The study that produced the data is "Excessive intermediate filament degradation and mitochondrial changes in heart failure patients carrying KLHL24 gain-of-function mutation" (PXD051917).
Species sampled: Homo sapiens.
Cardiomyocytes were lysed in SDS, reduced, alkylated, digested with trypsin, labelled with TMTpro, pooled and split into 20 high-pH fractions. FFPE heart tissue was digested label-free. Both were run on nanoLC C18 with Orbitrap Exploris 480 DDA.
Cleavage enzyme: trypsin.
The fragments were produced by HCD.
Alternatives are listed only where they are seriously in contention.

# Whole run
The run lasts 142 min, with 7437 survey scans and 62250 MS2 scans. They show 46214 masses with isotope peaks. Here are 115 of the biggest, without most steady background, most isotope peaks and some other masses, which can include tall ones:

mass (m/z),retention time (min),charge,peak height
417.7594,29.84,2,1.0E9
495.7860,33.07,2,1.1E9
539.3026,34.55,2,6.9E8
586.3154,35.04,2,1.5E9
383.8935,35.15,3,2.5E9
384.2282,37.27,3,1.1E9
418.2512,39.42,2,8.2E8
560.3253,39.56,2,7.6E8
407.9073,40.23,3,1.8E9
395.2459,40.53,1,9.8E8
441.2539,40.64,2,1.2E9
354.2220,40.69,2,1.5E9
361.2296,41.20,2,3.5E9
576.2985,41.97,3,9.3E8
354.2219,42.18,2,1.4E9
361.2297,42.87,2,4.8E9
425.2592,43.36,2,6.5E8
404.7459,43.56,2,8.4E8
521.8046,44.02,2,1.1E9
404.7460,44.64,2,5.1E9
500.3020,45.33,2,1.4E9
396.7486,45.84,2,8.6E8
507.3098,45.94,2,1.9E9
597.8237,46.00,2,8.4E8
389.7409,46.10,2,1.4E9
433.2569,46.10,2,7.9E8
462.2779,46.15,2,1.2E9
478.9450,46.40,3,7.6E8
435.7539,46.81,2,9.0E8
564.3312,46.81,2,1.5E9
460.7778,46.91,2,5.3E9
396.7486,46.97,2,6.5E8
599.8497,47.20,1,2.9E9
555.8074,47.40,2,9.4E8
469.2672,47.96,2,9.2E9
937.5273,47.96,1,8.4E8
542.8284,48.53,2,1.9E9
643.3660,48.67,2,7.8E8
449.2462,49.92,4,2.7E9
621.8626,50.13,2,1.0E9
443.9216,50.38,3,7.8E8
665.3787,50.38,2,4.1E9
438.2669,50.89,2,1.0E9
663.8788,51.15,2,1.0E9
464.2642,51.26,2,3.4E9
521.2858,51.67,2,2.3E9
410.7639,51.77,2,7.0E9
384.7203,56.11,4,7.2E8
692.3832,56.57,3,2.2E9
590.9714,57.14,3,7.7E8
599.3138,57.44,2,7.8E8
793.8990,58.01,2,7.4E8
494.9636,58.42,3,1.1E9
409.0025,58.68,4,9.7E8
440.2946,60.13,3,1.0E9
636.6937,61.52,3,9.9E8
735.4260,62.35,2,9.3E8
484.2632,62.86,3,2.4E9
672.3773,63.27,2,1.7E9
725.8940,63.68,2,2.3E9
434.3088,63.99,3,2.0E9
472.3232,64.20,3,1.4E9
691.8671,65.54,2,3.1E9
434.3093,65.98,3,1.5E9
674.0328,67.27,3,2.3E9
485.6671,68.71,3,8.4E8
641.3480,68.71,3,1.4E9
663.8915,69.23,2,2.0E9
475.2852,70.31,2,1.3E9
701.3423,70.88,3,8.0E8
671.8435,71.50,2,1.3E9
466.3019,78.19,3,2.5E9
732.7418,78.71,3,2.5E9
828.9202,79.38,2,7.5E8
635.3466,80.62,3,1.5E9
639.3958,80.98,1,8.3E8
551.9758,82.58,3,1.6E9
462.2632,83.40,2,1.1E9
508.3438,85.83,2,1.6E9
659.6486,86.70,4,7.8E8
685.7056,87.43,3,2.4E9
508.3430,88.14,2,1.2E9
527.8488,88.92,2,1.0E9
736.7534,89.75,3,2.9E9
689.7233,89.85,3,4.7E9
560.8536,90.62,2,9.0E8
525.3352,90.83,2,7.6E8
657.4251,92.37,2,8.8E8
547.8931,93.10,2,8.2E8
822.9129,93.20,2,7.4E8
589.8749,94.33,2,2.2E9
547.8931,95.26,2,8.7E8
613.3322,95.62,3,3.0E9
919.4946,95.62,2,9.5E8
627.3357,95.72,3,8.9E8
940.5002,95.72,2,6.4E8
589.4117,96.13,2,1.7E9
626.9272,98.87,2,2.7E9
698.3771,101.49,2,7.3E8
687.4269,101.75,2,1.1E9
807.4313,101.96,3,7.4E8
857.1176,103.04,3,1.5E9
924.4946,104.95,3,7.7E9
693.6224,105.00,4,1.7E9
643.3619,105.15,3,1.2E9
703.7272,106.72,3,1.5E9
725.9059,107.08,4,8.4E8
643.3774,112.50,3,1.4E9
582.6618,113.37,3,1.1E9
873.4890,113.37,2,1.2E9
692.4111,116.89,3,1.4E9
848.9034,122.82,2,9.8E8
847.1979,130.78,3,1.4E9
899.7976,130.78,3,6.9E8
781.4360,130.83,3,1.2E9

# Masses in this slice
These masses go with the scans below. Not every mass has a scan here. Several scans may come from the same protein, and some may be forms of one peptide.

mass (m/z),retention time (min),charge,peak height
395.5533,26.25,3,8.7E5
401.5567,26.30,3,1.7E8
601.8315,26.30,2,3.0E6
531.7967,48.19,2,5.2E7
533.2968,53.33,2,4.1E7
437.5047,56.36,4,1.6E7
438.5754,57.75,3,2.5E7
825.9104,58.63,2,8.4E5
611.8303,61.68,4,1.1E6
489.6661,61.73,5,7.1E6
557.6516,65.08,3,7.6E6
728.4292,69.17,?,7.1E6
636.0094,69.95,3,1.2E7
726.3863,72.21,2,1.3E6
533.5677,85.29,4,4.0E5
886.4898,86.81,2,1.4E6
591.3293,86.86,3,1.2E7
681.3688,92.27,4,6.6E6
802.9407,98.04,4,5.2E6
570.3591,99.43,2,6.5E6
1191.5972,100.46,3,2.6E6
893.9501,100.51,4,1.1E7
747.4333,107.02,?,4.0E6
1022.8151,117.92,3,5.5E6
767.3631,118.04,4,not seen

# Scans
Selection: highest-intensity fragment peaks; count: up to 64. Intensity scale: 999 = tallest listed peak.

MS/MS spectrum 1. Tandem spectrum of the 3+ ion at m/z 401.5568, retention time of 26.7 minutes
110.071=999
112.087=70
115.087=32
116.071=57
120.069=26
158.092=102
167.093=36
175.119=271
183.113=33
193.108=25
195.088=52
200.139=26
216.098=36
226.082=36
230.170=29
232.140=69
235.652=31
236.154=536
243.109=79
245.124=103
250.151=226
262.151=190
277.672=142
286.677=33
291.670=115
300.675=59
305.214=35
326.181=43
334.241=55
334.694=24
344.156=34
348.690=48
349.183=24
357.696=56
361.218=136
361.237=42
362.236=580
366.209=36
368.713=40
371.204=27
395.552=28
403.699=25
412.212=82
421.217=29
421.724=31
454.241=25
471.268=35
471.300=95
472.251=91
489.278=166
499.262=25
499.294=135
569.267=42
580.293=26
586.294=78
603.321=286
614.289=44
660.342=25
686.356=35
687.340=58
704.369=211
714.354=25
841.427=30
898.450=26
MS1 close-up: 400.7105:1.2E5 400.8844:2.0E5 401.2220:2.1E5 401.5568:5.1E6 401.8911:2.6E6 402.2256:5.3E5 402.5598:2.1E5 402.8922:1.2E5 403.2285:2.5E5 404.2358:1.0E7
Proposed peptides:
#1 [TMTpro]-GHTNQVSR: very strong
From: WD repeat-containing protein 1 (WDR1, O75083)
Labelled peaks: immonium H = 110.071 | immonium R-NH3 = 112.087 | y1-NH3 = 158.092 | y1 = 175.119 | internal TN = 216.098 | internal NQ = 243.109 | y2-NH3 = 245.124 | b2^2 = 250.151 | y2 = 262.151 | b3-H2O^2 = 291.670 | b3^2 = 300.675 | intact tag = 305.214 | a1 = 334.241 | internal TNQ = 344.156 | b4-H2O^2 = 348.690 | b4-NH3^2 = 349.183 | b4^2 = 357.696 | y3 = 361.218 | b1 = 362.236 | p-H2O^3 = 395.552 | y7-H2O^2 = 412.212 | y7^2 = 421.217 | b5^2 = 421.724 | y4-H2O = 471.268 | a2 = 471.300 | y4-NH3 = 472.251 | y4 = 489.278 | b2 = 499.294 | y5-NH3 = 586.294 | y5 = 603.321 | y6-H2O = 686.356 | y6-NH3 = 687.340 | y6 = 704.369 | y7 = 841.427

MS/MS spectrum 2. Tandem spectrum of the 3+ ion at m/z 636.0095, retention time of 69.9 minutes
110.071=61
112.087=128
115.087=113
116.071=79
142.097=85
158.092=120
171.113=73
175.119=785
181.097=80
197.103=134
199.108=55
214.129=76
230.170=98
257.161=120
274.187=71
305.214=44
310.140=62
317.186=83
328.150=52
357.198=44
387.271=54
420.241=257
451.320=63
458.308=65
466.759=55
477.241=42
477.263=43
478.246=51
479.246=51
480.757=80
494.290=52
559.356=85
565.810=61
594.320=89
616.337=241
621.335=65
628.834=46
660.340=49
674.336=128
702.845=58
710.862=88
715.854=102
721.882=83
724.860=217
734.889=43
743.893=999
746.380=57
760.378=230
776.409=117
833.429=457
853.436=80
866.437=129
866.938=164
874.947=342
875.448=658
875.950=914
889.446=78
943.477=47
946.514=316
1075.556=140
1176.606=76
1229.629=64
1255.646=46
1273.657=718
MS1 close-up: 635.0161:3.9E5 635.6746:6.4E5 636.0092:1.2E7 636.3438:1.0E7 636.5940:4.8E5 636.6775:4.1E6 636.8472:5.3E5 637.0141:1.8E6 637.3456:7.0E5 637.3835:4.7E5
Proposed peptides:
#1 [TMTpro]-DGRPTELGGC[Carbamidomethyl]TAIVR: very strong
From: VIP36-like protein (LMAN2L, Q9H0V9)
Labelled peaks: immonium R-NH3 = 112.087 | y1-NH3 = 158.092 | internal LG = 171.113 | y1 = 175.119 | internal PT-H2O = 181.097 | internal PT = 199.108 | internal GR = 214.129 | y2-NH3 = 257.161 | y2 = 274.187 | intact tag = 305.214 | internal PTE-H2O = 310.140 | b3^2 = 317.186 | internal PTE = 328.150 | b4-NH3^2 = 357.198 | y3 = 387.271 | b1 = 420.241 | y4 = 458.308 | b2 = 477.263 | b6^2 = 480.757 | y5 = 559.356 | b8^2 = 565.810 | b9^2 = 594.320 | b3-NH3 = 616.337 | b10^2 = 674.336 | b11-H2O^2 = 715.854 | b11^2 = 724.860 | y14-H2O^2 = 734.889 | y14^2 = 743.893 | b12^2 = 760.378 | y7 = 776.409 | y8 = 833.429 | b6-NH3 = 943.477 | y9 = 946.514 | y10 = 1075.556 | y11 = 1176.606 | y12-H2O = 1255.646 | y12 = 1273.657

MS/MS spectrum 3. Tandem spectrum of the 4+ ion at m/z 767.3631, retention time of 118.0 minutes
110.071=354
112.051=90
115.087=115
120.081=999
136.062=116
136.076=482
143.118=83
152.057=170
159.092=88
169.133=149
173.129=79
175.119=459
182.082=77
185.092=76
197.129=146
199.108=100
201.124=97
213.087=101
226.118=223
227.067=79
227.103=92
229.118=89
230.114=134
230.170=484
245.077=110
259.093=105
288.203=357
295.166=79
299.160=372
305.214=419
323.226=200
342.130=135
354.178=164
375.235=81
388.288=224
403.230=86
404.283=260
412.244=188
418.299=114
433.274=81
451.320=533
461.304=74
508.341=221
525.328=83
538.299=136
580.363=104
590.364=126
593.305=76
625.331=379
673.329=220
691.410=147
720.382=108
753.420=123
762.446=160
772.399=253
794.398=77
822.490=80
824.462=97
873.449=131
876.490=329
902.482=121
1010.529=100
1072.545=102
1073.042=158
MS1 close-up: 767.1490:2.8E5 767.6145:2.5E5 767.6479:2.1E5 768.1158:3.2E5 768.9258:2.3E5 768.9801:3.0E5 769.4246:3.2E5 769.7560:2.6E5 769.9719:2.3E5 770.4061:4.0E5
Proposed peptides:
#1 [TMTpro]-VWTANPQQFVEDEDDDTFSYTVR: very strong
From: Importin-9 (IPO9, Q96P70)
Labelled peaks: immonium F = 120.081 | immonium Y = 136.076 | immonium W = 159.092 | y1 = 175.119 | intact tag = 305.214 | internal PQQ = 354.178 | y3 = 375.235 | b1 = 404.283 | y4 = 538.299 | b2 = 590.364 | y5 = 625.331 | b3 = 691.410 | b4 = 762.446 | y6 = 772.399 | y7 = 873.449 | b5 = 876.490

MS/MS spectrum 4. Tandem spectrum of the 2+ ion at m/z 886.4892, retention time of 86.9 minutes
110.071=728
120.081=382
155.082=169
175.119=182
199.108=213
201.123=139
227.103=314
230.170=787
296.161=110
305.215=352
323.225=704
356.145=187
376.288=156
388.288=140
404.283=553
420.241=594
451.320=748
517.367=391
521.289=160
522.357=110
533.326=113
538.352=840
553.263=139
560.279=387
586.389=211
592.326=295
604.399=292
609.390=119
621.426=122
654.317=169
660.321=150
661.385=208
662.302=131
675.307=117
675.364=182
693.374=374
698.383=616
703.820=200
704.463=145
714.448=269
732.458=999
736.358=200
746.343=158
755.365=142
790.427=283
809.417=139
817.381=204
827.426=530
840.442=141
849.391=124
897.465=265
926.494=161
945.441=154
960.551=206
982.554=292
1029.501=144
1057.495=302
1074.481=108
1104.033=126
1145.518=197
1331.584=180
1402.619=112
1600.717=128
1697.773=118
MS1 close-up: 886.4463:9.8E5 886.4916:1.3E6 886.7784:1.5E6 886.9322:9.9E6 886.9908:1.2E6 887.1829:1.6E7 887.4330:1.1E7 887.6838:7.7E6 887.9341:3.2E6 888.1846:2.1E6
Proposed peptides:
#1 [TMTpro]-DLQEPEFSAK[TMTpro]: very strong
From: Histamine N-methyltransferase (HNMT, P50135)
Labelled peaks: immonium F = 120.081 | intact tag = 305.215 | b1 = 420.241 | y1 = 451.320 | y2 = 522.357 | b2 = 533.326 | y3 = 609.390 | b3 = 661.385 | b4 = 790.427 | y6 = 982.554

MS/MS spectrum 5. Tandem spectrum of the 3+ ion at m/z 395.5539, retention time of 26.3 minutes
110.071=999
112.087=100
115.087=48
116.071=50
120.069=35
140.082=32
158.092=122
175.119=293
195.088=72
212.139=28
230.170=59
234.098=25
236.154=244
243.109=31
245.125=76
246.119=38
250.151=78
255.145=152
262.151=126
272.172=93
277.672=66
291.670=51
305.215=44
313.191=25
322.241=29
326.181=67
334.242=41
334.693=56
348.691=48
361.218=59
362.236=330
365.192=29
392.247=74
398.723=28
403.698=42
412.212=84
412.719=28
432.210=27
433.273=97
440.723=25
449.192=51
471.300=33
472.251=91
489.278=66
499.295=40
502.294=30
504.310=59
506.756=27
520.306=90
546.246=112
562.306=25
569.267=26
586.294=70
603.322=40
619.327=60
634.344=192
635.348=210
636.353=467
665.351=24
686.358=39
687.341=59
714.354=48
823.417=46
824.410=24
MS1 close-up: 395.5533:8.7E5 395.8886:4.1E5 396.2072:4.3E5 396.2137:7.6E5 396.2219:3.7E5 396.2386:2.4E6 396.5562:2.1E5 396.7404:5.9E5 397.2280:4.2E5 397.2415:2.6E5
Against scan 1, the neutral mass is about 18.01 Da lighter. The peaks in common include scan 1's b1, b2, b2^2, y1, y2, y3, y4 and y5. Shifted by that mass, divided by the ion's charge: scan 1's b3^2 to 291.670, b4^2 to 348.691, b5^2 to 412.719, y6 to 686.358, y7 to 823.417.
Proposed peptides:
#1 [TMTpro]-GHT[Dehydrated]NQVSR: strong
From: WD repeat-containing protein 1 (WDR1, O75083)
Labelled peaks: immonium H = 110.071 | immonium R-NH3 = 112.087 | y1-NH3 = 158.092 | y1 = 175.119 | internal NQ = 243.109 | y2-NH3 = 245.125 | b2^2 = 250.151 | y2 = 262.151 | b3^2 = 291.670 | intact tag = 305.215 | a1 = 334.242 | b4^2 = 348.691 | y3 = 361.218 | b1 = 362.236 | y7-NH3^2 = 403.698 | y7^2 = 412.212 | b5^2 = 412.719 | a2 = 471.300 | y4-NH3 = 472.251 | y4 = 489.278 | b2 = 499.295 | y5-NH3 = 586.294 | y5 = 603.322 | y6 = 686.358 | y7 = 823.417

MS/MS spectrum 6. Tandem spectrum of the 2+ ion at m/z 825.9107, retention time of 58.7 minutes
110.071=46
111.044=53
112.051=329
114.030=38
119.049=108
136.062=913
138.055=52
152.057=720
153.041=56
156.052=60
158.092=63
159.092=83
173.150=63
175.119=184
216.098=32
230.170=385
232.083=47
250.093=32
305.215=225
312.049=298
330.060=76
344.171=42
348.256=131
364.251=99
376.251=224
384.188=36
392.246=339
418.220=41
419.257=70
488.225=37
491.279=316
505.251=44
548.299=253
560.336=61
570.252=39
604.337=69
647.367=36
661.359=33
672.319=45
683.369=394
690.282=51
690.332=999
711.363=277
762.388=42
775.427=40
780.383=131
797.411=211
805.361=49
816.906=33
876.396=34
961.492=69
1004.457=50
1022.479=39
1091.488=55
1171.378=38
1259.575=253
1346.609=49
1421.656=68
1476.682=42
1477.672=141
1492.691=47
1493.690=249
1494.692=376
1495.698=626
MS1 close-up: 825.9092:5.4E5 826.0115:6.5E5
Proposed peptides:
#1 [TMTpro]-SPASQADGQSGWR: very strong
From: Transcriptional repressor NF-X1 (NFX1, Q12986)
Labelled peaks: y1-NH3 = 158.092 | immonium W = 159.092 | y1 = 175.119 | intact tag = 305.215 | y2-NH3 = 344.171 | a1 = 364.251 | internal PASQ = 384.188 | b1 = 392.246 | y3 = 418.220 | y4-NH3 = 488.225 | y4 = 505.251 | b3 = 560.336 | internal PASQAD = 570.252 | b4 = 647.367 | y6-H2O = 672.319 | y6 = 690.332 | b5 = 775.427 | y7 = 805.361 | p-H2O^2 = 816.906 | y8 = 876.396 | b7 = 961.492 | y9 = 1004.457 | y10 = 1091.488 | y12 = 1259.575

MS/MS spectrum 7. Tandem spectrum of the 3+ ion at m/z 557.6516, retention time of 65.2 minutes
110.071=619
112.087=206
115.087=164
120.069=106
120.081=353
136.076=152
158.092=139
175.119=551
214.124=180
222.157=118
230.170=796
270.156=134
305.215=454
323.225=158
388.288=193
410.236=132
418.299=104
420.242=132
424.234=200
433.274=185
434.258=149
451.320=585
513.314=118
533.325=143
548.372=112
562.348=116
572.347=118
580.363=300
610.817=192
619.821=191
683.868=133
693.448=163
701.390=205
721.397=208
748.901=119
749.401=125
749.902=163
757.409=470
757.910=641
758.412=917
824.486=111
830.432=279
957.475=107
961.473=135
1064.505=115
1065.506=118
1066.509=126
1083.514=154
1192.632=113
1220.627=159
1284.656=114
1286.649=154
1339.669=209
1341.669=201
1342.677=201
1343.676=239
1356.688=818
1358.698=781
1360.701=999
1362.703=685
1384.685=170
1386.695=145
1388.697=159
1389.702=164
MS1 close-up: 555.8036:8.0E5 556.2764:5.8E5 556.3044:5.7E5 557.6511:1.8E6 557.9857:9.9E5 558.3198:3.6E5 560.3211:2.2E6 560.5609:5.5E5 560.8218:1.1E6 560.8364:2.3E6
Proposed peptides:
#1 [TMTpro]-QREEMLEK[TMTpro]: very strong
From: Leucine-rich repeat flightless-interacting protein 1 (LRRFIP1, Q32MZ4)
Labelled peaks: immonium R-NH3 = 112.087 | intact tag = 305.215 | b4^2 = 424.234 | b1 = 433.274 | y1 = 451.320 | y2-H2O = 562.348 | b2-NH3 = 572.347 | y2 = 580.363 | b7^2 = 610.817 | y3 = 693.448 | b3-NH3 = 701.390 | y4 = 824.486 | b4-NH3 = 830.432 | b5-NH3 = 961.473 | a7 = 1192.632 | b7 = 1220.627

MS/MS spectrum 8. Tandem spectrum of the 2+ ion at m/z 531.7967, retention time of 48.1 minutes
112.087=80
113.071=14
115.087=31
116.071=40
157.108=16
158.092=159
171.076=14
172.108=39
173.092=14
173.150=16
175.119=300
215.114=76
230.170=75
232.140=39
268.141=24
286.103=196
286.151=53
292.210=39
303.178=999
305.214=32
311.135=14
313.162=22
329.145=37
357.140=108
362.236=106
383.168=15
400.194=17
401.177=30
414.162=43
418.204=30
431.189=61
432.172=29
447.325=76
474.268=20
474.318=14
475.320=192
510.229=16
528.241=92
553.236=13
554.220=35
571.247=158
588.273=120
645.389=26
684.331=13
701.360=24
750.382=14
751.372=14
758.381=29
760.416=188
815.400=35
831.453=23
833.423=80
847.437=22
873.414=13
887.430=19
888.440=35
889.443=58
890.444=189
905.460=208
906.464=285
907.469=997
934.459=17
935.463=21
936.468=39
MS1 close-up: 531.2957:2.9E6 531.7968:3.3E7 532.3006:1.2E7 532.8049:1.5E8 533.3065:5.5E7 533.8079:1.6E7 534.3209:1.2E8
Proposed peptides: unassigned

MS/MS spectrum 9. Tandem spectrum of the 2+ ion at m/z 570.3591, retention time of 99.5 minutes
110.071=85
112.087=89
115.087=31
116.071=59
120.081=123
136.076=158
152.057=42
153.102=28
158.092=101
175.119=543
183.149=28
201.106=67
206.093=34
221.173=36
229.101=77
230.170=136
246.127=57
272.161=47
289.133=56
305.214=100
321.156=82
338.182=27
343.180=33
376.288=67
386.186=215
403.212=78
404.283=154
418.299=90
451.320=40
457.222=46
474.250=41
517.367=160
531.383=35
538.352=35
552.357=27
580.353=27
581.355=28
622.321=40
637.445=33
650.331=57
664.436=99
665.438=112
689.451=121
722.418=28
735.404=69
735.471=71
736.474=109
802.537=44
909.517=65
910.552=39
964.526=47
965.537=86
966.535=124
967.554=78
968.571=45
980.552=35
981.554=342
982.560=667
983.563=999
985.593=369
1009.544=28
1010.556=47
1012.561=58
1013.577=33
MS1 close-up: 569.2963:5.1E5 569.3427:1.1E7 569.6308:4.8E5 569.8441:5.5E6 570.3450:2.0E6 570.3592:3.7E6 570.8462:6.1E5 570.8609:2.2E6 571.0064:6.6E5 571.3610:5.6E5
Proposed peptides:
#1 [TMTpro]-LLASLYR: weak
#2 [TMTpro]-LLTGLYR: very weak
Labelled peaks, assuming the first: immonium R-NH3 = 112.087 | immonium Y = 136.076 | y1-NH3 = 158.092 | y1 = 175.119 | intact tag = 305.214 | y2-NH3 = 321.156 | y2 = 338.182 | b1 = 418.299 | b2 = 531.383 | b4 = 689.451 | y6 = 722.418 | b5 = 802.537
Likely also present: [TMTpro]-VLFAPMR/2 at m/z 569.34, with y3 = 403.212 | y4 = 474.250 | b2 = 517.367 | b3 = 664.436 | b4 = 735.471

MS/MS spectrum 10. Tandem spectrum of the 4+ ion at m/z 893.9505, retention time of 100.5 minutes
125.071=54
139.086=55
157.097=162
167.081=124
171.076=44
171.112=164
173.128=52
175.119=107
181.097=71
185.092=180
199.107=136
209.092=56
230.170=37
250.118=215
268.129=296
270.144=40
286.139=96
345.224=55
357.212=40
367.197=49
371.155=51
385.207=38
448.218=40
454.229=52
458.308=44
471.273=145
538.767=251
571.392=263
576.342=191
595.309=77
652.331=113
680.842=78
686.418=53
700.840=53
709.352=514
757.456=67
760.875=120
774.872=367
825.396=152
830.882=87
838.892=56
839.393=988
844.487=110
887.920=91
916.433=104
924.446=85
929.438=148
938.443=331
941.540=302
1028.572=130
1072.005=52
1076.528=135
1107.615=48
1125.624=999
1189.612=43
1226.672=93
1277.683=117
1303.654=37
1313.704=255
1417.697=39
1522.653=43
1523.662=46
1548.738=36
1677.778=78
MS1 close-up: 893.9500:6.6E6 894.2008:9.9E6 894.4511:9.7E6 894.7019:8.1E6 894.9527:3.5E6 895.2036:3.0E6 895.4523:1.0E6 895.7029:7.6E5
Proposed peptides:
#1 [TMTpro]-RDPSSNDINGGMEPTPSTVSTPSPSADLLGLR: very strong
From: AP-2 complex subunit alpha-1 (AP2A1, O95782)
Labelled peaks: internal PS-CO = 157.097 | internal PS-H2O = 167.081 | internal LG = 171.112 | y1 = 175.119 | internal PT-H2O = 181.097 | internal PS = 185.092 | internal PT = 199.107 | internal TPS-H2O = 268.129 | internal TPS = 286.139 | y3 = 345.224 | internal PSAD = 371.155 | internal PSTV = 385.207 | y4 = 458.308 | y9^2 = 471.273 | b7^2 = 538.767 | y5 = 571.392 | b2 = 576.342 | b8^2 = 595.309 | b9^2 = 652.331 | b10^2 = 680.842 | y6 = 686.418 | b11-NH3^2 = 700.840 | b11^2 = 709.352 | y7 = 757.456 | b12^2 = 774.872 | b13-NH3^2 = 830.882 | b13^2 = 839.393 | y8 = 844.487 | b14^2 = 887.920 | b15-H2O^2 = 929.438 | b15^2 = 938.443 | y9 = 941.540 | y10 = 1028.572 | b18-H2O^2 = 1072.005 | b7 = 1076.528 | y11-H2O = 1107.615 | y11 = 1125.624 | b8 = 1189.612 | y12 = 1226.672 | b9 = 1303.654 | y13 = 1313.704 | b11 = 1417.697 | b12 = 1548.738 | b13 = 1677.778

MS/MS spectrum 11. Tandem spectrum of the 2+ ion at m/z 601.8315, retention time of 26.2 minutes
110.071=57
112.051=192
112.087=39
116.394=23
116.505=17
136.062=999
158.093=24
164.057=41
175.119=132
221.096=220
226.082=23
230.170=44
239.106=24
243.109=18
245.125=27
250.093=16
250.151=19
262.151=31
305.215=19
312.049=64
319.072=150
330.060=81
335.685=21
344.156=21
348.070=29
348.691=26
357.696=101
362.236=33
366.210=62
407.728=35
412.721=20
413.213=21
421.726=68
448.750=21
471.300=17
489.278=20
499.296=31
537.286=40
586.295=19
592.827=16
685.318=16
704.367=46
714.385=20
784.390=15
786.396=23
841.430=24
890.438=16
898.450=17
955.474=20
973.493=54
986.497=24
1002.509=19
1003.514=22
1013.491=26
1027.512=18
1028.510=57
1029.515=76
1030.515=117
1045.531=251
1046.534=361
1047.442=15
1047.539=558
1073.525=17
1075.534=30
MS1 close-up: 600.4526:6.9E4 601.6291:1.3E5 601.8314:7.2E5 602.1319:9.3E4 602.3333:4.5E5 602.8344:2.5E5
The same neutral mass as scan 1, at another charge and at about the same time. The peaks in common include that scan's b2, b4^2, b5^2, y1, y2, y4, y6 and y7.
Proposed peptides:
#1 [TMTpro]-GHTNQVSR: very strong
From: WD repeat-containing protein 1 (WDR1, O75083)
Labelled peaks: immonium H = 110.071 | immonium R-NH3 = 112.087 | y1-NH3 = 158.093 | y1 = 175.119 | y2-NH3 = 245.125 | y2 = 262.151 | intact tag = 305.215 | b4-H2O^2 = 348.691 | b4^2 = 357.696 | b1 = 362.236 | b5-H2O^2 = 412.721 | b5-NH3^2 = 413.213 | b5^2 = 421.726 | a2 = 471.300 | y4 = 489.278 | b2 = 499.296 | y5-NH3 = 586.295 | p-H2O^2 = 592.827 | y6 = 704.367 | b4 = 714.385 | y7 = 841.430

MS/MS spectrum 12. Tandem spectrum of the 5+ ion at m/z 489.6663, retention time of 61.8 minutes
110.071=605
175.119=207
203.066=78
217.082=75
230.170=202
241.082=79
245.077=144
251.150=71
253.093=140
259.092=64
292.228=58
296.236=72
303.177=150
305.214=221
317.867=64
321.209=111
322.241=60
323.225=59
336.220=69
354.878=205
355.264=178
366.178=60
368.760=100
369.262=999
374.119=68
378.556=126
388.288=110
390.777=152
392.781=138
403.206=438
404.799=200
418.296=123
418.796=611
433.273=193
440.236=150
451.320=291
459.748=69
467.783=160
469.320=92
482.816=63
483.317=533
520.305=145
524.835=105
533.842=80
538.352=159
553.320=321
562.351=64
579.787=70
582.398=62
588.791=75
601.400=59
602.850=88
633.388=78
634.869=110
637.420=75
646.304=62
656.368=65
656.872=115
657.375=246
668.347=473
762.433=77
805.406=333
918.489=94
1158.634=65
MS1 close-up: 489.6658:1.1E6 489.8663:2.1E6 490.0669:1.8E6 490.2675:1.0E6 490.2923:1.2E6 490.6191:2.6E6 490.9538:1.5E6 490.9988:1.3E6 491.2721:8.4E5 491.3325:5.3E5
Proposed peptides:
#1 [TMTpro]-K[TMTpro]VETSDEEIHDLHQR: very strong
From: Epoxide hydrolase 1 (EPHX1, P07099)
Labelled peaks: immonium H = 110.071 | y1 = 175.119 | internal SD = 203.066 | internal DE-CO = 217.082 | internal EE-H2O = 241.082 | internal DE = 245.077 | internal IH = 251.150 | internal HD = 253.093 | internal EE = 259.092 | y2 = 303.177 | intact tag = 305.214 | internal IHD = 366.178 | b1^2 = 369.262 | internal DEE = 374.119 | y6^2 = 403.206 | b2^2 = 418.796 | y3 = 440.236 | y7^2 = 459.748 | b3^2 = 483.317 | b4-H2O^2 = 524.835 | b4^2 = 533.842 | y4 = 553.320 | y9-H2O^2 = 579.787 | y9^2 = 588.791 | b6^2 = 634.869 | y10^2 = 646.304 | y5 = 668.347 | y6 = 805.406 | y7 = 918.489

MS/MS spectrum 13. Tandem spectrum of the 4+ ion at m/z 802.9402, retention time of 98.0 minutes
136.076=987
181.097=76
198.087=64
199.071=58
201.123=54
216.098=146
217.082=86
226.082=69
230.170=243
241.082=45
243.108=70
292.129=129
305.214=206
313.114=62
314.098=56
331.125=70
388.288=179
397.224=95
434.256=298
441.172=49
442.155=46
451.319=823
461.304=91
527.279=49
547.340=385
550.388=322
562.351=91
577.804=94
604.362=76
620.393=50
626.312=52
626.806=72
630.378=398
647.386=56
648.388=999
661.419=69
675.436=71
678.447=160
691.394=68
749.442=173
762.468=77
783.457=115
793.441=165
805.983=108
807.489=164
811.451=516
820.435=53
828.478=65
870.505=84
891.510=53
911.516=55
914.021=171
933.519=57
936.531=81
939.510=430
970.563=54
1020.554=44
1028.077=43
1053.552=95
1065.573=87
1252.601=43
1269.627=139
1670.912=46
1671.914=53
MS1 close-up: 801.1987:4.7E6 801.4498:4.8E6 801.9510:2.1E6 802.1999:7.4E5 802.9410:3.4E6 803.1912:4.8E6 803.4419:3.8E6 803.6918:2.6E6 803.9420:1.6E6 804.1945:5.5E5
Proposed peptides:
#1 [TMTpro]-ELTYQNTDLSEIK[TMTpro]EEEQVK[TMTpro]: very strong
From: Leucine-rich repeat flightless-interacting protein 1 (LRRFIP1, Q32MZ4)
Labelled peaks: immonium Y = 136.076 | internal NT-H2O = 198.087 | internal TD-H2O = 199.071 | internal LS = 201.123 | internal NT = 216.098 | internal TD = 217.082 | internal QN = 243.108 | internal YQ = 292.129 | intact tag = 305.214 | internal NTD-H2O = 313.114 | internal NTD = 331.125 | b1 = 434.256 | y1 = 451.319 | b2 = 547.340 | y2 = 550.388 | internal K[TMTpro]E = 562.351 | a3 = 620.393 | b3-H2O = 630.378 | b3 = 648.388 | y3-NH3 = 661.419 | internal EIK[TMTpro] = 675.436 | y3 = 678.447 | internal K[TMTpro]EE = 691.394 | y7^2 = 749.442 | internal SEIK[TMTpro] = 762.468 | a4 = 783.457 | b4-H2O = 793.441 | y8^2 = 805.983 | y4 = 807.489 | b4 = 811.451 | internal K[TMTpro]EEE = 820.435 | y9^2 = 870.505 | a5 = 911.516 | y10^2 = 914.021 | y5 = 936.531 | b5 = 939.510 | y11^2 = 970.563 | y12^2 = 1028.077 | b6 = 1053.552 | y6 = 1065.573 | b8-NH3 = 1252.601 | b8 = 1269.627

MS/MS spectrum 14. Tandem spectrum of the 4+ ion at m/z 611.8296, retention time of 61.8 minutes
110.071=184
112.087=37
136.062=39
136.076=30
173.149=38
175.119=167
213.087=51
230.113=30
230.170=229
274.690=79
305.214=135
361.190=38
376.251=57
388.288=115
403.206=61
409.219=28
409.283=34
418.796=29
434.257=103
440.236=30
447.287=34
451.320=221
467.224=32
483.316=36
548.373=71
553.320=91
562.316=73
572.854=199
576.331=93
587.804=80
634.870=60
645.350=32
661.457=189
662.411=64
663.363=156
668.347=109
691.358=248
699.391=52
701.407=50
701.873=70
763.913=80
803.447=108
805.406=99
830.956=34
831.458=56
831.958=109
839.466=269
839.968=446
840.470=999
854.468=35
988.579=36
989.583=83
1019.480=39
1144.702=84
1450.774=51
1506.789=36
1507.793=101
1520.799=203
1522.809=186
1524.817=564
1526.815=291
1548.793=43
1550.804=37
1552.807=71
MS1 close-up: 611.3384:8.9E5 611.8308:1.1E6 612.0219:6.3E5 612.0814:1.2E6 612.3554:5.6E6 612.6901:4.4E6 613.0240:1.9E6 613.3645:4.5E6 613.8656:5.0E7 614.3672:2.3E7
The same neutral mass as scan 12, in a different charge state and at about the same time. Shared peaks include that scan's b3^2, b6^2, y1, y3, y4, y5, y6 and y6^2.
Proposed peptides:
#1 [TMTpro]-K[TMTpro]VETSDEEIHDLHQR: very strong
From: Epoxide hydrolase 1 (EPHX1, P07099)
Labelled peaks: immonium H = 110.071 | immonium R-NH3 = 112.087 | y1 = 175.119 | intact tag = 305.214 | y6^2 = 403.206 | b2^2 = 418.796 | y3 = 440.236 | b3^2 = 483.316 | y4 = 553.320 | b6^2 = 634.870 | y5 = 668.347 | b7^2 = 699.391 | b8^2 = 763.913 | y6 = 805.406 | b8 = 1526.815

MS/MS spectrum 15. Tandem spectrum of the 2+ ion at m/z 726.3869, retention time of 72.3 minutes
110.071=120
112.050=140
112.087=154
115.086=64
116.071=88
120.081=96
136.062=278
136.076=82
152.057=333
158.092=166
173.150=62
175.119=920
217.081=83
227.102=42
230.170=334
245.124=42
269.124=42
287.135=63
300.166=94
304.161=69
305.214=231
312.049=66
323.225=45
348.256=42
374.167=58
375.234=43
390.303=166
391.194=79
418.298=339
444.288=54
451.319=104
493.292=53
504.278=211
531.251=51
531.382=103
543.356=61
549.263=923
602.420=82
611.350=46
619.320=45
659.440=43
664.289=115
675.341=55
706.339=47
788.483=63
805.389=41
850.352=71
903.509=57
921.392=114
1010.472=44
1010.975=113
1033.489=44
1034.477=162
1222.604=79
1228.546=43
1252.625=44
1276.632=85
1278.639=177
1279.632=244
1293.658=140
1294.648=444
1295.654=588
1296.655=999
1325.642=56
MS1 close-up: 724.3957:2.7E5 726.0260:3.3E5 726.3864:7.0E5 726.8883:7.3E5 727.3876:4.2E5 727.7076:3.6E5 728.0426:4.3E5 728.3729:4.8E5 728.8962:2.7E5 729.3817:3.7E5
Proposed peptides:
#1 [TMTpro]-LLAGEDGTSER: very strong
From: LIM and calponin homology domains-containing protein 1 (LIMCH1, Q9UPQ0)
Labelled peaks: immonium R-NH3 = 112.087 | y1-NH3 = 158.092 | y1 = 175.119 | y2-NH3 = 287.135 | y2 = 304.161 | intact tag = 305.214 | y3-NH3 = 374.167 | a1 = 390.303 | y3 = 391.194 | b1 = 418.298 | y5-H2O = 531.251 | b2 = 531.382 | y5 = 549.263 | b3 = 602.420 | b4 = 659.440 | y6 = 664.289 | b5 = 788.483 | y8 = 850.352 | b6 = 903.509 | y9 = 921.392 | y10 = 1034.477

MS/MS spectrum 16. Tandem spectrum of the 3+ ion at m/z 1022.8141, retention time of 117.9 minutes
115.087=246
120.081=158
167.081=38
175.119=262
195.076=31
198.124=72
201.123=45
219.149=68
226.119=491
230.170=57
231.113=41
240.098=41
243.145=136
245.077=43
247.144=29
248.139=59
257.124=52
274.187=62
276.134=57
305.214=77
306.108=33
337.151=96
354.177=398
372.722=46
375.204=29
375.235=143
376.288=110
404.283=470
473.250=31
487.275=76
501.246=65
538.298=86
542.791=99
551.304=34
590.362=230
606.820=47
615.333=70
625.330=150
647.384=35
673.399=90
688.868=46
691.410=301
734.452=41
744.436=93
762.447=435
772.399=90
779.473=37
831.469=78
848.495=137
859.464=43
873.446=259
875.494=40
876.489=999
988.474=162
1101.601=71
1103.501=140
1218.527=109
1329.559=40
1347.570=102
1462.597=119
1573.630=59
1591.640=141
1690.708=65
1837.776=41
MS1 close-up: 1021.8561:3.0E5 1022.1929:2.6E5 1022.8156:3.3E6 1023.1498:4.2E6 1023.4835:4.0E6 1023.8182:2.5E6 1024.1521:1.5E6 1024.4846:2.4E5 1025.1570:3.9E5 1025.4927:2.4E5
The same neutral mass as scan 3, in a different charge state and at about the same time. The peaks in common include scan 3's b4, b5, y1, y3, y4, y5, y6 and y7.
Proposed peptides:
#1 [TMTpro]-VWTANPQQFVEDEDDDTFSYTVR: very strong
From: Importin-9 (IPO9, Q96P70)
Labelled peaks: immonium F = 120.081 | y1 = 175.119 | internal PQ-CO = 198.124 | internal TV = 201.123 | internal FV-CO = 219.149 | internal PQ = 226.119 | internal ED = 245.077 | internal FV = 247.144 | internal QF-CO = 248.139 | internal QQ = 257.124 | y2 = 274.187 | internal QF = 276.134 | intact tag = 305.214 | internal PQQ = 354.177 | internal QFV = 375.204 | y3 = 375.235 | a1 = 376.288 | b1 = 404.283 | internal PQQF = 501.246 | y4 = 538.298 | b2 = 590.362 | y5 = 625.330 | b3-H2O = 673.399 | b3 = 691.410 | a4 = 734.452 | b4-H2O = 744.436 | b4 = 762.447 | y6 = 772.399 | a5 = 848.495 | b5-NH3 = 859.464 | y7 = 873.446 | b5 = 876.489 | y8 = 988.474 | b7 = 1101.601 | y9 = 1103.501 | y10 = 1218.527 | y11-H2O = 1329.559 | y11 = 1347.570 | y12 = 1462.597 | y13-H2O = 1573.630 | y13 = 1591.640 | y14 = 1690.708 | y15 = 1837.776

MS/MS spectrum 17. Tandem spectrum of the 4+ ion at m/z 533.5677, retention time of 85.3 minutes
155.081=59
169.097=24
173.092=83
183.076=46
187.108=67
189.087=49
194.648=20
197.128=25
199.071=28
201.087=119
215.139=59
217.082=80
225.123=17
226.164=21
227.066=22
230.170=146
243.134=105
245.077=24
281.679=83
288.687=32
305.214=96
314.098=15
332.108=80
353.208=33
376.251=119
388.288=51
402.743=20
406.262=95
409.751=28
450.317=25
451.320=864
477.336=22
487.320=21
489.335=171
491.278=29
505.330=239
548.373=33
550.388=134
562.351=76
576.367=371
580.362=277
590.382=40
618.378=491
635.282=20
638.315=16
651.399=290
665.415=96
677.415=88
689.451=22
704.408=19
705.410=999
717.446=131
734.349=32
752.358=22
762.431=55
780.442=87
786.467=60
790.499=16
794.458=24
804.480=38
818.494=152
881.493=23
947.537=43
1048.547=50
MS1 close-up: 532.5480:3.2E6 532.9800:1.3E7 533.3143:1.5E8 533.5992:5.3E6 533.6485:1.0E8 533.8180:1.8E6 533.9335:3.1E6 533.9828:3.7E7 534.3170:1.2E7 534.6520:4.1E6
Proposed peptides: not identified
A peptide near this m/z would explain some peaks: [TMTpro]-TVAELEAEK[TMTpro]/3 at m/z 533.31, with y1 = 451.320 | b2 = 505.330 | b3 = 576.367 | y2 = 580.362 | y3 = 651.399 | b4 = 705.410 | y4 = 780.442 | b5 = 818.494 | b6 = 947.537

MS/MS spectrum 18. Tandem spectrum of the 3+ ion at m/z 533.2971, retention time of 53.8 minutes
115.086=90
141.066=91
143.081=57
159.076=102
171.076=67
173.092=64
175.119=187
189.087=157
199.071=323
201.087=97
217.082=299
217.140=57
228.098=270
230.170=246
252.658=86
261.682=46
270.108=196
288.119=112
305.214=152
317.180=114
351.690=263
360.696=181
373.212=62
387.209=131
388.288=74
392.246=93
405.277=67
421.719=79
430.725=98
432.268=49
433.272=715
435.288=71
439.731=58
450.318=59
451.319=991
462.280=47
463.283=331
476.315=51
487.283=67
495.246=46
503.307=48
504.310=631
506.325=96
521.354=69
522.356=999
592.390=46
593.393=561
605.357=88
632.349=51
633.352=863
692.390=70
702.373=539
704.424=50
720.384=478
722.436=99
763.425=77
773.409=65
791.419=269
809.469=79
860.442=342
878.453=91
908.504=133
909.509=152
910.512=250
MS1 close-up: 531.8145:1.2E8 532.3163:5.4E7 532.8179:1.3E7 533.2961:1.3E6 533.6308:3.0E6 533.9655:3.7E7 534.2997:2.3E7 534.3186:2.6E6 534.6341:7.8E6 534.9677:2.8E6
Proposed peptides:
#1 [TMTpro]-QATNNNEAK[TMTpro]: weak
From: Retinol dehydrogenase 10 (RDH10, Q8IZV5), if the peptide is right
Labelled peaks: y2^2 = 261.682 | intact tag = 305.214 | a1 = 405.277 | b1 = 433.272 | y1 = 451.319 | a2 = 476.315 | b2-NH3 = 487.283 | b2 = 504.310 | y2 = 522.356 | b3 = 605.357 | b4-NH3 = 702.373

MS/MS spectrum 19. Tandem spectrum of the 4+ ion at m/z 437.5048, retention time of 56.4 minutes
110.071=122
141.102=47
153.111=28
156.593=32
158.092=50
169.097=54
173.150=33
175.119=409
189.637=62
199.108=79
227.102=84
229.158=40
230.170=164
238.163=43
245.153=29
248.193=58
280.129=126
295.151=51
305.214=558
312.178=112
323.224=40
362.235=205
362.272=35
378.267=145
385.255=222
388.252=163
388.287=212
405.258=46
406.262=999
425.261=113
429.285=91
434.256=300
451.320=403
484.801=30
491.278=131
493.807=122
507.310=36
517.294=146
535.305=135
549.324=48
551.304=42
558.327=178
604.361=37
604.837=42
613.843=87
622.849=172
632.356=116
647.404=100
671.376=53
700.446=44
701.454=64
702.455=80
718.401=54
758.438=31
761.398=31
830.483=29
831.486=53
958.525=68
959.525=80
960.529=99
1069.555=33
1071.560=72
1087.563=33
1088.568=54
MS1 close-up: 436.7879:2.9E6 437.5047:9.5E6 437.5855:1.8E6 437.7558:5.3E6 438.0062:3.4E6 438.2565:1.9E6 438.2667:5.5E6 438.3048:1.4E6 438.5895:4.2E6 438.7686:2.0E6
Proposed peptides:
#1 [TMTpro]-TPEEEK[TMTpro]LHR: very strong
From: VIP36-like protein (LMAN2L, Q9H0V9)
Labelled peaks: immonium H = 110.071 | y2^2 = 156.593 | y1-NH3 = 158.092 | y1 = 175.119 | internal PE-CO = 199.108 | internal PE = 227.102 | y2-NH3 = 295.151 | intact tag = 305.214 | y2 = 312.178 | a1 = 378.267 | b1 = 406.262 | y3 = 425.261 | y4^2 = 429.285 | y5-H2O^2 = 484.801 | y5^2 = 493.807 | y6-H2O^2 = 549.324 | y6^2 = 558.327 | a3 = 604.361 | y7-H2O^2 = 613.843 | y7^2 = 622.849 | b3 = 632.356 | y8^2 = 671.376 | b4 = 761.398

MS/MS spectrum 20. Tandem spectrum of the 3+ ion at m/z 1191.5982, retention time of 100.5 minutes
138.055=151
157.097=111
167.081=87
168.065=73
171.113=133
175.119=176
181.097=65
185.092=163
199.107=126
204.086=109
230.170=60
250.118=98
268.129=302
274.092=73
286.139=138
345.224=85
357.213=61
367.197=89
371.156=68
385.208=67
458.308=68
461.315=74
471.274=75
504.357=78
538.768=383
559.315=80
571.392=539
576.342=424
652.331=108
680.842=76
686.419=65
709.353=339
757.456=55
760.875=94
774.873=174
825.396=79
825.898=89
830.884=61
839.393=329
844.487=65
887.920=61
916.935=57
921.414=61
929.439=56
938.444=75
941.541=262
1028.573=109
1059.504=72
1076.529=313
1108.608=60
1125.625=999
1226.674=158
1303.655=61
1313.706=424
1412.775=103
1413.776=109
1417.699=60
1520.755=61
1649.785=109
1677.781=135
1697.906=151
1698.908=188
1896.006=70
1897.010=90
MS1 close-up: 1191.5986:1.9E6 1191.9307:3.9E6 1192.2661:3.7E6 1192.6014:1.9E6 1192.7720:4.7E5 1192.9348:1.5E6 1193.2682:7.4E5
Same neutral mass as scan 10, in a different charge state and at about the same time. Shared peaks include scan 10's y7, y8, y9, y9^2, y10, y11, y12 and y13.
Proposed peptides:
#1 [TMTpro]-RDPSSNDINGGMEPTPSTVSTPSPSADLLGLR: very strong
From: AP-2 complex subunit alpha-1 (AP2A1, O95782)
Labelled peaks: internal PS-CO = 157.097 | internal PS-H2O = 167.081 | internal LG = 171.113 | y1 = 175.119 | internal PT-H2O = 181.097 | internal PS = 185.092 | internal PT = 199.107 | internal TPS-H2O = 268.129 | internal TPS = 286.139 | y3 = 345.224 | internal PSAD = 371.156 | internal PSTV = 385.208 | y4 = 458.308 | b1 = 461.315 | y9^2 = 471.274 | b7^2 = 538.768 | b2-NH3 = 559.315 | y5 = 571.392 | b2 = 576.342 | b9^2 = 652.331 | b10^2 = 680.842 | y6 = 686.419 | b11^2 = 709.353 | y7 = 757.456 | b12^2 = 774.873 | b13-NH3^2 = 830.884 | b13^2 = 839.393 | y8 = 844.487 | b14^2 = 887.920 | b15-H2O^2 = 929.439 | b15^2 = 938.444 | y9 = 941.541 | y10 = 1028.573 | b7-NH3 = 1059.504 | b7 = 1076.529 | y11-NH3 = 1108.608 | y11 = 1125.625 | y12 = 1226.674 | b9 = 1303.655 | y13 = 1313.706 | y14 = 1412.775 | y14 iso1 = 1413.776 | b11 = 1417.699 | a13 = 1649.785 | b13 = 1677.781 | y17 = 1697.906 | y17 iso1 = 1698.908 | y19 = 1896.006 | y19 iso1 = 1897.010

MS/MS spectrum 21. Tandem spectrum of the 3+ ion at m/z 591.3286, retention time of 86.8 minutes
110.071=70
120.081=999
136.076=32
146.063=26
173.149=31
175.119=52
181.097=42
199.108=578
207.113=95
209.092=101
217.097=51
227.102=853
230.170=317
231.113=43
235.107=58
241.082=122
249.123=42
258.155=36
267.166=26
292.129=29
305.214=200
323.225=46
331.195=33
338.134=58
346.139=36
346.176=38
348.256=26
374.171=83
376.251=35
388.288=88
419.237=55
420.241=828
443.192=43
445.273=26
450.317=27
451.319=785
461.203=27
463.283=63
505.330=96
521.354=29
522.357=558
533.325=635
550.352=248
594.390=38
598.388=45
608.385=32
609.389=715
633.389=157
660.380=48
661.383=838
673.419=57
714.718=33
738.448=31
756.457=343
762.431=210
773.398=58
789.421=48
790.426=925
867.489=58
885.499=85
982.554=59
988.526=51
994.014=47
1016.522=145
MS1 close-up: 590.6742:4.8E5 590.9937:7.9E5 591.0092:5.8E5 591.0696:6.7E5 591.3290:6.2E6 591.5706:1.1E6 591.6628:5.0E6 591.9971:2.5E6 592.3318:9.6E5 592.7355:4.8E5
The same neutral mass as scan 4, in a different charge state and at about the same time. The peaks in common include scan 4's b1, b2, b3, b4, y1, y2, y3 and y6.
Proposed peptides:
#1 [TMTpro]-DLQEPEFSAK[TMTpro]: very strong
From: Histamine N-methyltransferase (HNMT, P50135)
Labelled peaks: immonium F = 120.081 | internal EP-CO = 199.108 | internal FS-CO = 207.113 | internal EP-H2O = 209.092 | internal FS-H2O = 217.097 | internal EP = 227.102 | internal FS = 235.107 | intact tag = 305.214 | internal PEF = 374.171 | b1 = 420.241 | y1 = 451.319 | internal PEFS = 461.203 | a2 = 505.330 | y2 = 522.357 | b2 = 533.325 | y3 = 609.389 | a3 = 633.389 | b3 = 661.383 | y4-H2O = 738.448 | y4 = 756.457 | a4 = 762.431 | b4-NH3 = 773.398 | b4 = 790.426 | y5-H2O = 867.489 | y5 = 885.499 | y6 = 982.554 | a6 = 988.526 | b6 = 1016.522

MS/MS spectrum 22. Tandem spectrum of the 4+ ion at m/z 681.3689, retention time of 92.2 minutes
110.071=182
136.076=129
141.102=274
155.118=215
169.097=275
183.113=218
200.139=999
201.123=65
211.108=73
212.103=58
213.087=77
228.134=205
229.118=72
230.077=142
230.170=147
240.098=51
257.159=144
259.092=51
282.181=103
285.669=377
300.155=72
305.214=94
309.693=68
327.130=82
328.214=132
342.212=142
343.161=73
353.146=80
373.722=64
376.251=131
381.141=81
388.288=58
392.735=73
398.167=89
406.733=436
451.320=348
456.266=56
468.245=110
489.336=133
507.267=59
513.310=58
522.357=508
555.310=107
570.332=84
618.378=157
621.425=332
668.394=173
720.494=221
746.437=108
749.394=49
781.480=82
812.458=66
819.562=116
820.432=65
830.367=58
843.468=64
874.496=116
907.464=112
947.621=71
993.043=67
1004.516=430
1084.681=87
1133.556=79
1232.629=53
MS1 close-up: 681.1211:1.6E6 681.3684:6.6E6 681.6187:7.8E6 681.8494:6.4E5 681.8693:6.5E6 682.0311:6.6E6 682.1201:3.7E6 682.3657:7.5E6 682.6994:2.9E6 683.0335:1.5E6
Proposed peptides:
#1 NIDNPALADIYTEHAHQVVVAK[TMTpro]: very strong
From: WD repeat-containing protein 1 (WDR1, O75083)
Labelled peaks: immonium H = 110.071 | immonium Y = 136.076 | a2 = 200.139 | b2-NH3 = 211.108 | b2 = 228.134 | internal PAL = 282.181 | internal LAD = 300.155 | intact tag = 305.214 | internal DNP = 327.130 | b3 = 343.161 | internal DNPA = 398.167 | y1 = 451.320 | internal PALAD = 468.245 | y2 = 522.357 | y3 = 621.425 | y4 = 720.494 | y5 = 819.562 | y12^2 = 843.468 | y6 = 947.621 | y15^2 = 993.043 | y7 = 1084.681

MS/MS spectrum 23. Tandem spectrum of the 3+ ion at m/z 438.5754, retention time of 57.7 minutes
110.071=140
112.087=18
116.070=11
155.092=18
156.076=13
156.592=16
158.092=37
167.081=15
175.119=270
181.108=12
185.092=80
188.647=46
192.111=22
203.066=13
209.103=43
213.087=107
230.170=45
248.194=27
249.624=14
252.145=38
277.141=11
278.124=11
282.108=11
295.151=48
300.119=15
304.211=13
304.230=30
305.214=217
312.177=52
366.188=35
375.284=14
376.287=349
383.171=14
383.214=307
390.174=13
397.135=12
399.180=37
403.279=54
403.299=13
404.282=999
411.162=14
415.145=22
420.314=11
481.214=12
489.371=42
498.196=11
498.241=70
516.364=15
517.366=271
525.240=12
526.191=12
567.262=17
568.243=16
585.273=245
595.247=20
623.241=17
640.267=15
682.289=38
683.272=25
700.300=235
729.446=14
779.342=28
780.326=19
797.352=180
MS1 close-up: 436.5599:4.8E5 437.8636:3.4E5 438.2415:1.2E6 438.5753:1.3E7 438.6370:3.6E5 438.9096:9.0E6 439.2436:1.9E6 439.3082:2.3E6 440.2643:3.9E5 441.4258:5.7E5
Proposed peptides:
#1 [TMTpro]-VIPDSDAHR: very strong
From: PDZ domain-containing protein 11 (PDZD11, Q5EBL8)
Labelled peaks: immonium H = 110.071 | immonium R-NH3 = 112.087 | y2^2 = 156.592 | y1-NH3 = 158.092 | y1 = 175.119 | internal AH-CO = 181.108 | internal PD-CO = 185.092 | y3^2 = 192.111 | internal DS = 203.066 | internal AH = 209.103 | internal PD = 213.087 | y4^2 = 249.624 | internal PDS-H2O = 282.108 | y2-NH3 = 295.151 | internal PDS = 300.119 | intact tag = 305.214 | y2 = 312.177 | y3-NH3 = 366.188 | a1 = 376.287 | y3 = 383.214 | y7-H2O^2 = 390.174 | y7^2 = 399.180 | b1 = 404.282 | internal SDAH = 411.162 | internal PDSD = 415.145 | y4-NH3 = 481.214 | a2 = 489.371 | y4 = 498.241 | b2 = 517.366 | y5-H2O = 567.262 | y5-NH3 = 568.243 | y5 = 585.273 | internal PDSDAH = 623.241 | y6-H2O = 682.289 | y6-NH3 = 683.272 | y6 = 700.300 | b4 = 729.446 | y7-H2O = 779.342 | y7-NH3 = 780.326 | y7 = 797.352

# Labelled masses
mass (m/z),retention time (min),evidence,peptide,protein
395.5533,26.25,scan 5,[TMTpro]-GHT[Dehydrated]NQVSR,WDR1
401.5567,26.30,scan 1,[TMTpro]-GHTNQVSR,WDR1
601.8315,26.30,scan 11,[TMTpro]-GHTNQVSR,WDR1
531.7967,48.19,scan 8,no label,-
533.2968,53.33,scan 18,[TMTpro]-QATNNNEAK[TMTpro] (only a guess),"RDH10, if the peptide is right"
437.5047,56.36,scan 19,[TMTpro]-TPEEEK[TMTpro]LHR,LMAN2L
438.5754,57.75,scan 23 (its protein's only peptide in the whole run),[TMTpro]-VIPDSDAHR,PDZD11 (rests on one peptide)
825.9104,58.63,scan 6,[TMTpro]-SPASQADGQSGWR,NFX1
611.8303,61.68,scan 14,[TMTpro]-K[TMTpro]VETSDEEIHDLHQR,EPHX1
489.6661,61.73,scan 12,[TMTpro]-K[TMTpro]VETSDEEIHDLHQR,EPHX1
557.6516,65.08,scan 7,[TMTpro]-QREEMLEK[TMTpro],LRRFIP1
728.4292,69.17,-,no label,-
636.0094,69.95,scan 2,[TMTpro]-DGRPTELGGC[Carbamidomethyl]TAIVR,LMAN2L
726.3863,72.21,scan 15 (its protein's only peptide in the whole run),[TMTpro]-LLAGEDGTSER,LIMCH1 (rests on one peptide)
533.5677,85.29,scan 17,no label,-
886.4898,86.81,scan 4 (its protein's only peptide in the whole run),[TMTpro]-DLQEPEFSAK[TMTpro],HNMT (rests on one peptide)
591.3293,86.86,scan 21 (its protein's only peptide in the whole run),[TMTpro]-DLQEPEFSAK[TMTpro],HNMT (rests on one peptide)
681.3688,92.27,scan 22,NIDNPALADIYTEHAHQVVVAK[TMTpro],WDR1
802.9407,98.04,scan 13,[TMTpro]-ELTYQNTDLSEIK[TMTpro]EEEQVK[TMTpro],LRRFIP1
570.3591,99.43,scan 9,[TMTpro]-LLASLYR (only a guess),-
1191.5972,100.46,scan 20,[TMTpro]-RDPSSNDINGGMEPTPSTVSTPSPSADLLGLR,AP2A1
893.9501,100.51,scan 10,[TMTpro]-RDPSSNDINGGMEPTPSTVSTPSPSADLLGLR,AP2A1
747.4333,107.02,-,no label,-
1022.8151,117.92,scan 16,[TMTpro]-VWTANPQQFVEDEDDDTFSYTVR,IPO9
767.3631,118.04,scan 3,[TMTpro]-VWTANPQQFVEDEDDDTFSYTVR,IPO9

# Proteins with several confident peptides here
- Scans 1, 5, 11 and 22: 2 peptides of WD repeat-containing protein 1 (WDR1, O75083). These scans cover residues 44-65 and 363-370 of its 606 residues.
- Scans 2 and 19: 2 peptides of VIP36-like protein (LMAN2L, Q9H0V9). These scans cover residues 191-205 and 279-287 of its 348 residues.
- Scans 7 and 13: 2 peptides of Leucine-rich repeat flightless-interacting protein 1 (LRRFIP1, Q32MZ4). These scans cover residues 243-250 and 594-612 of its 808 residues.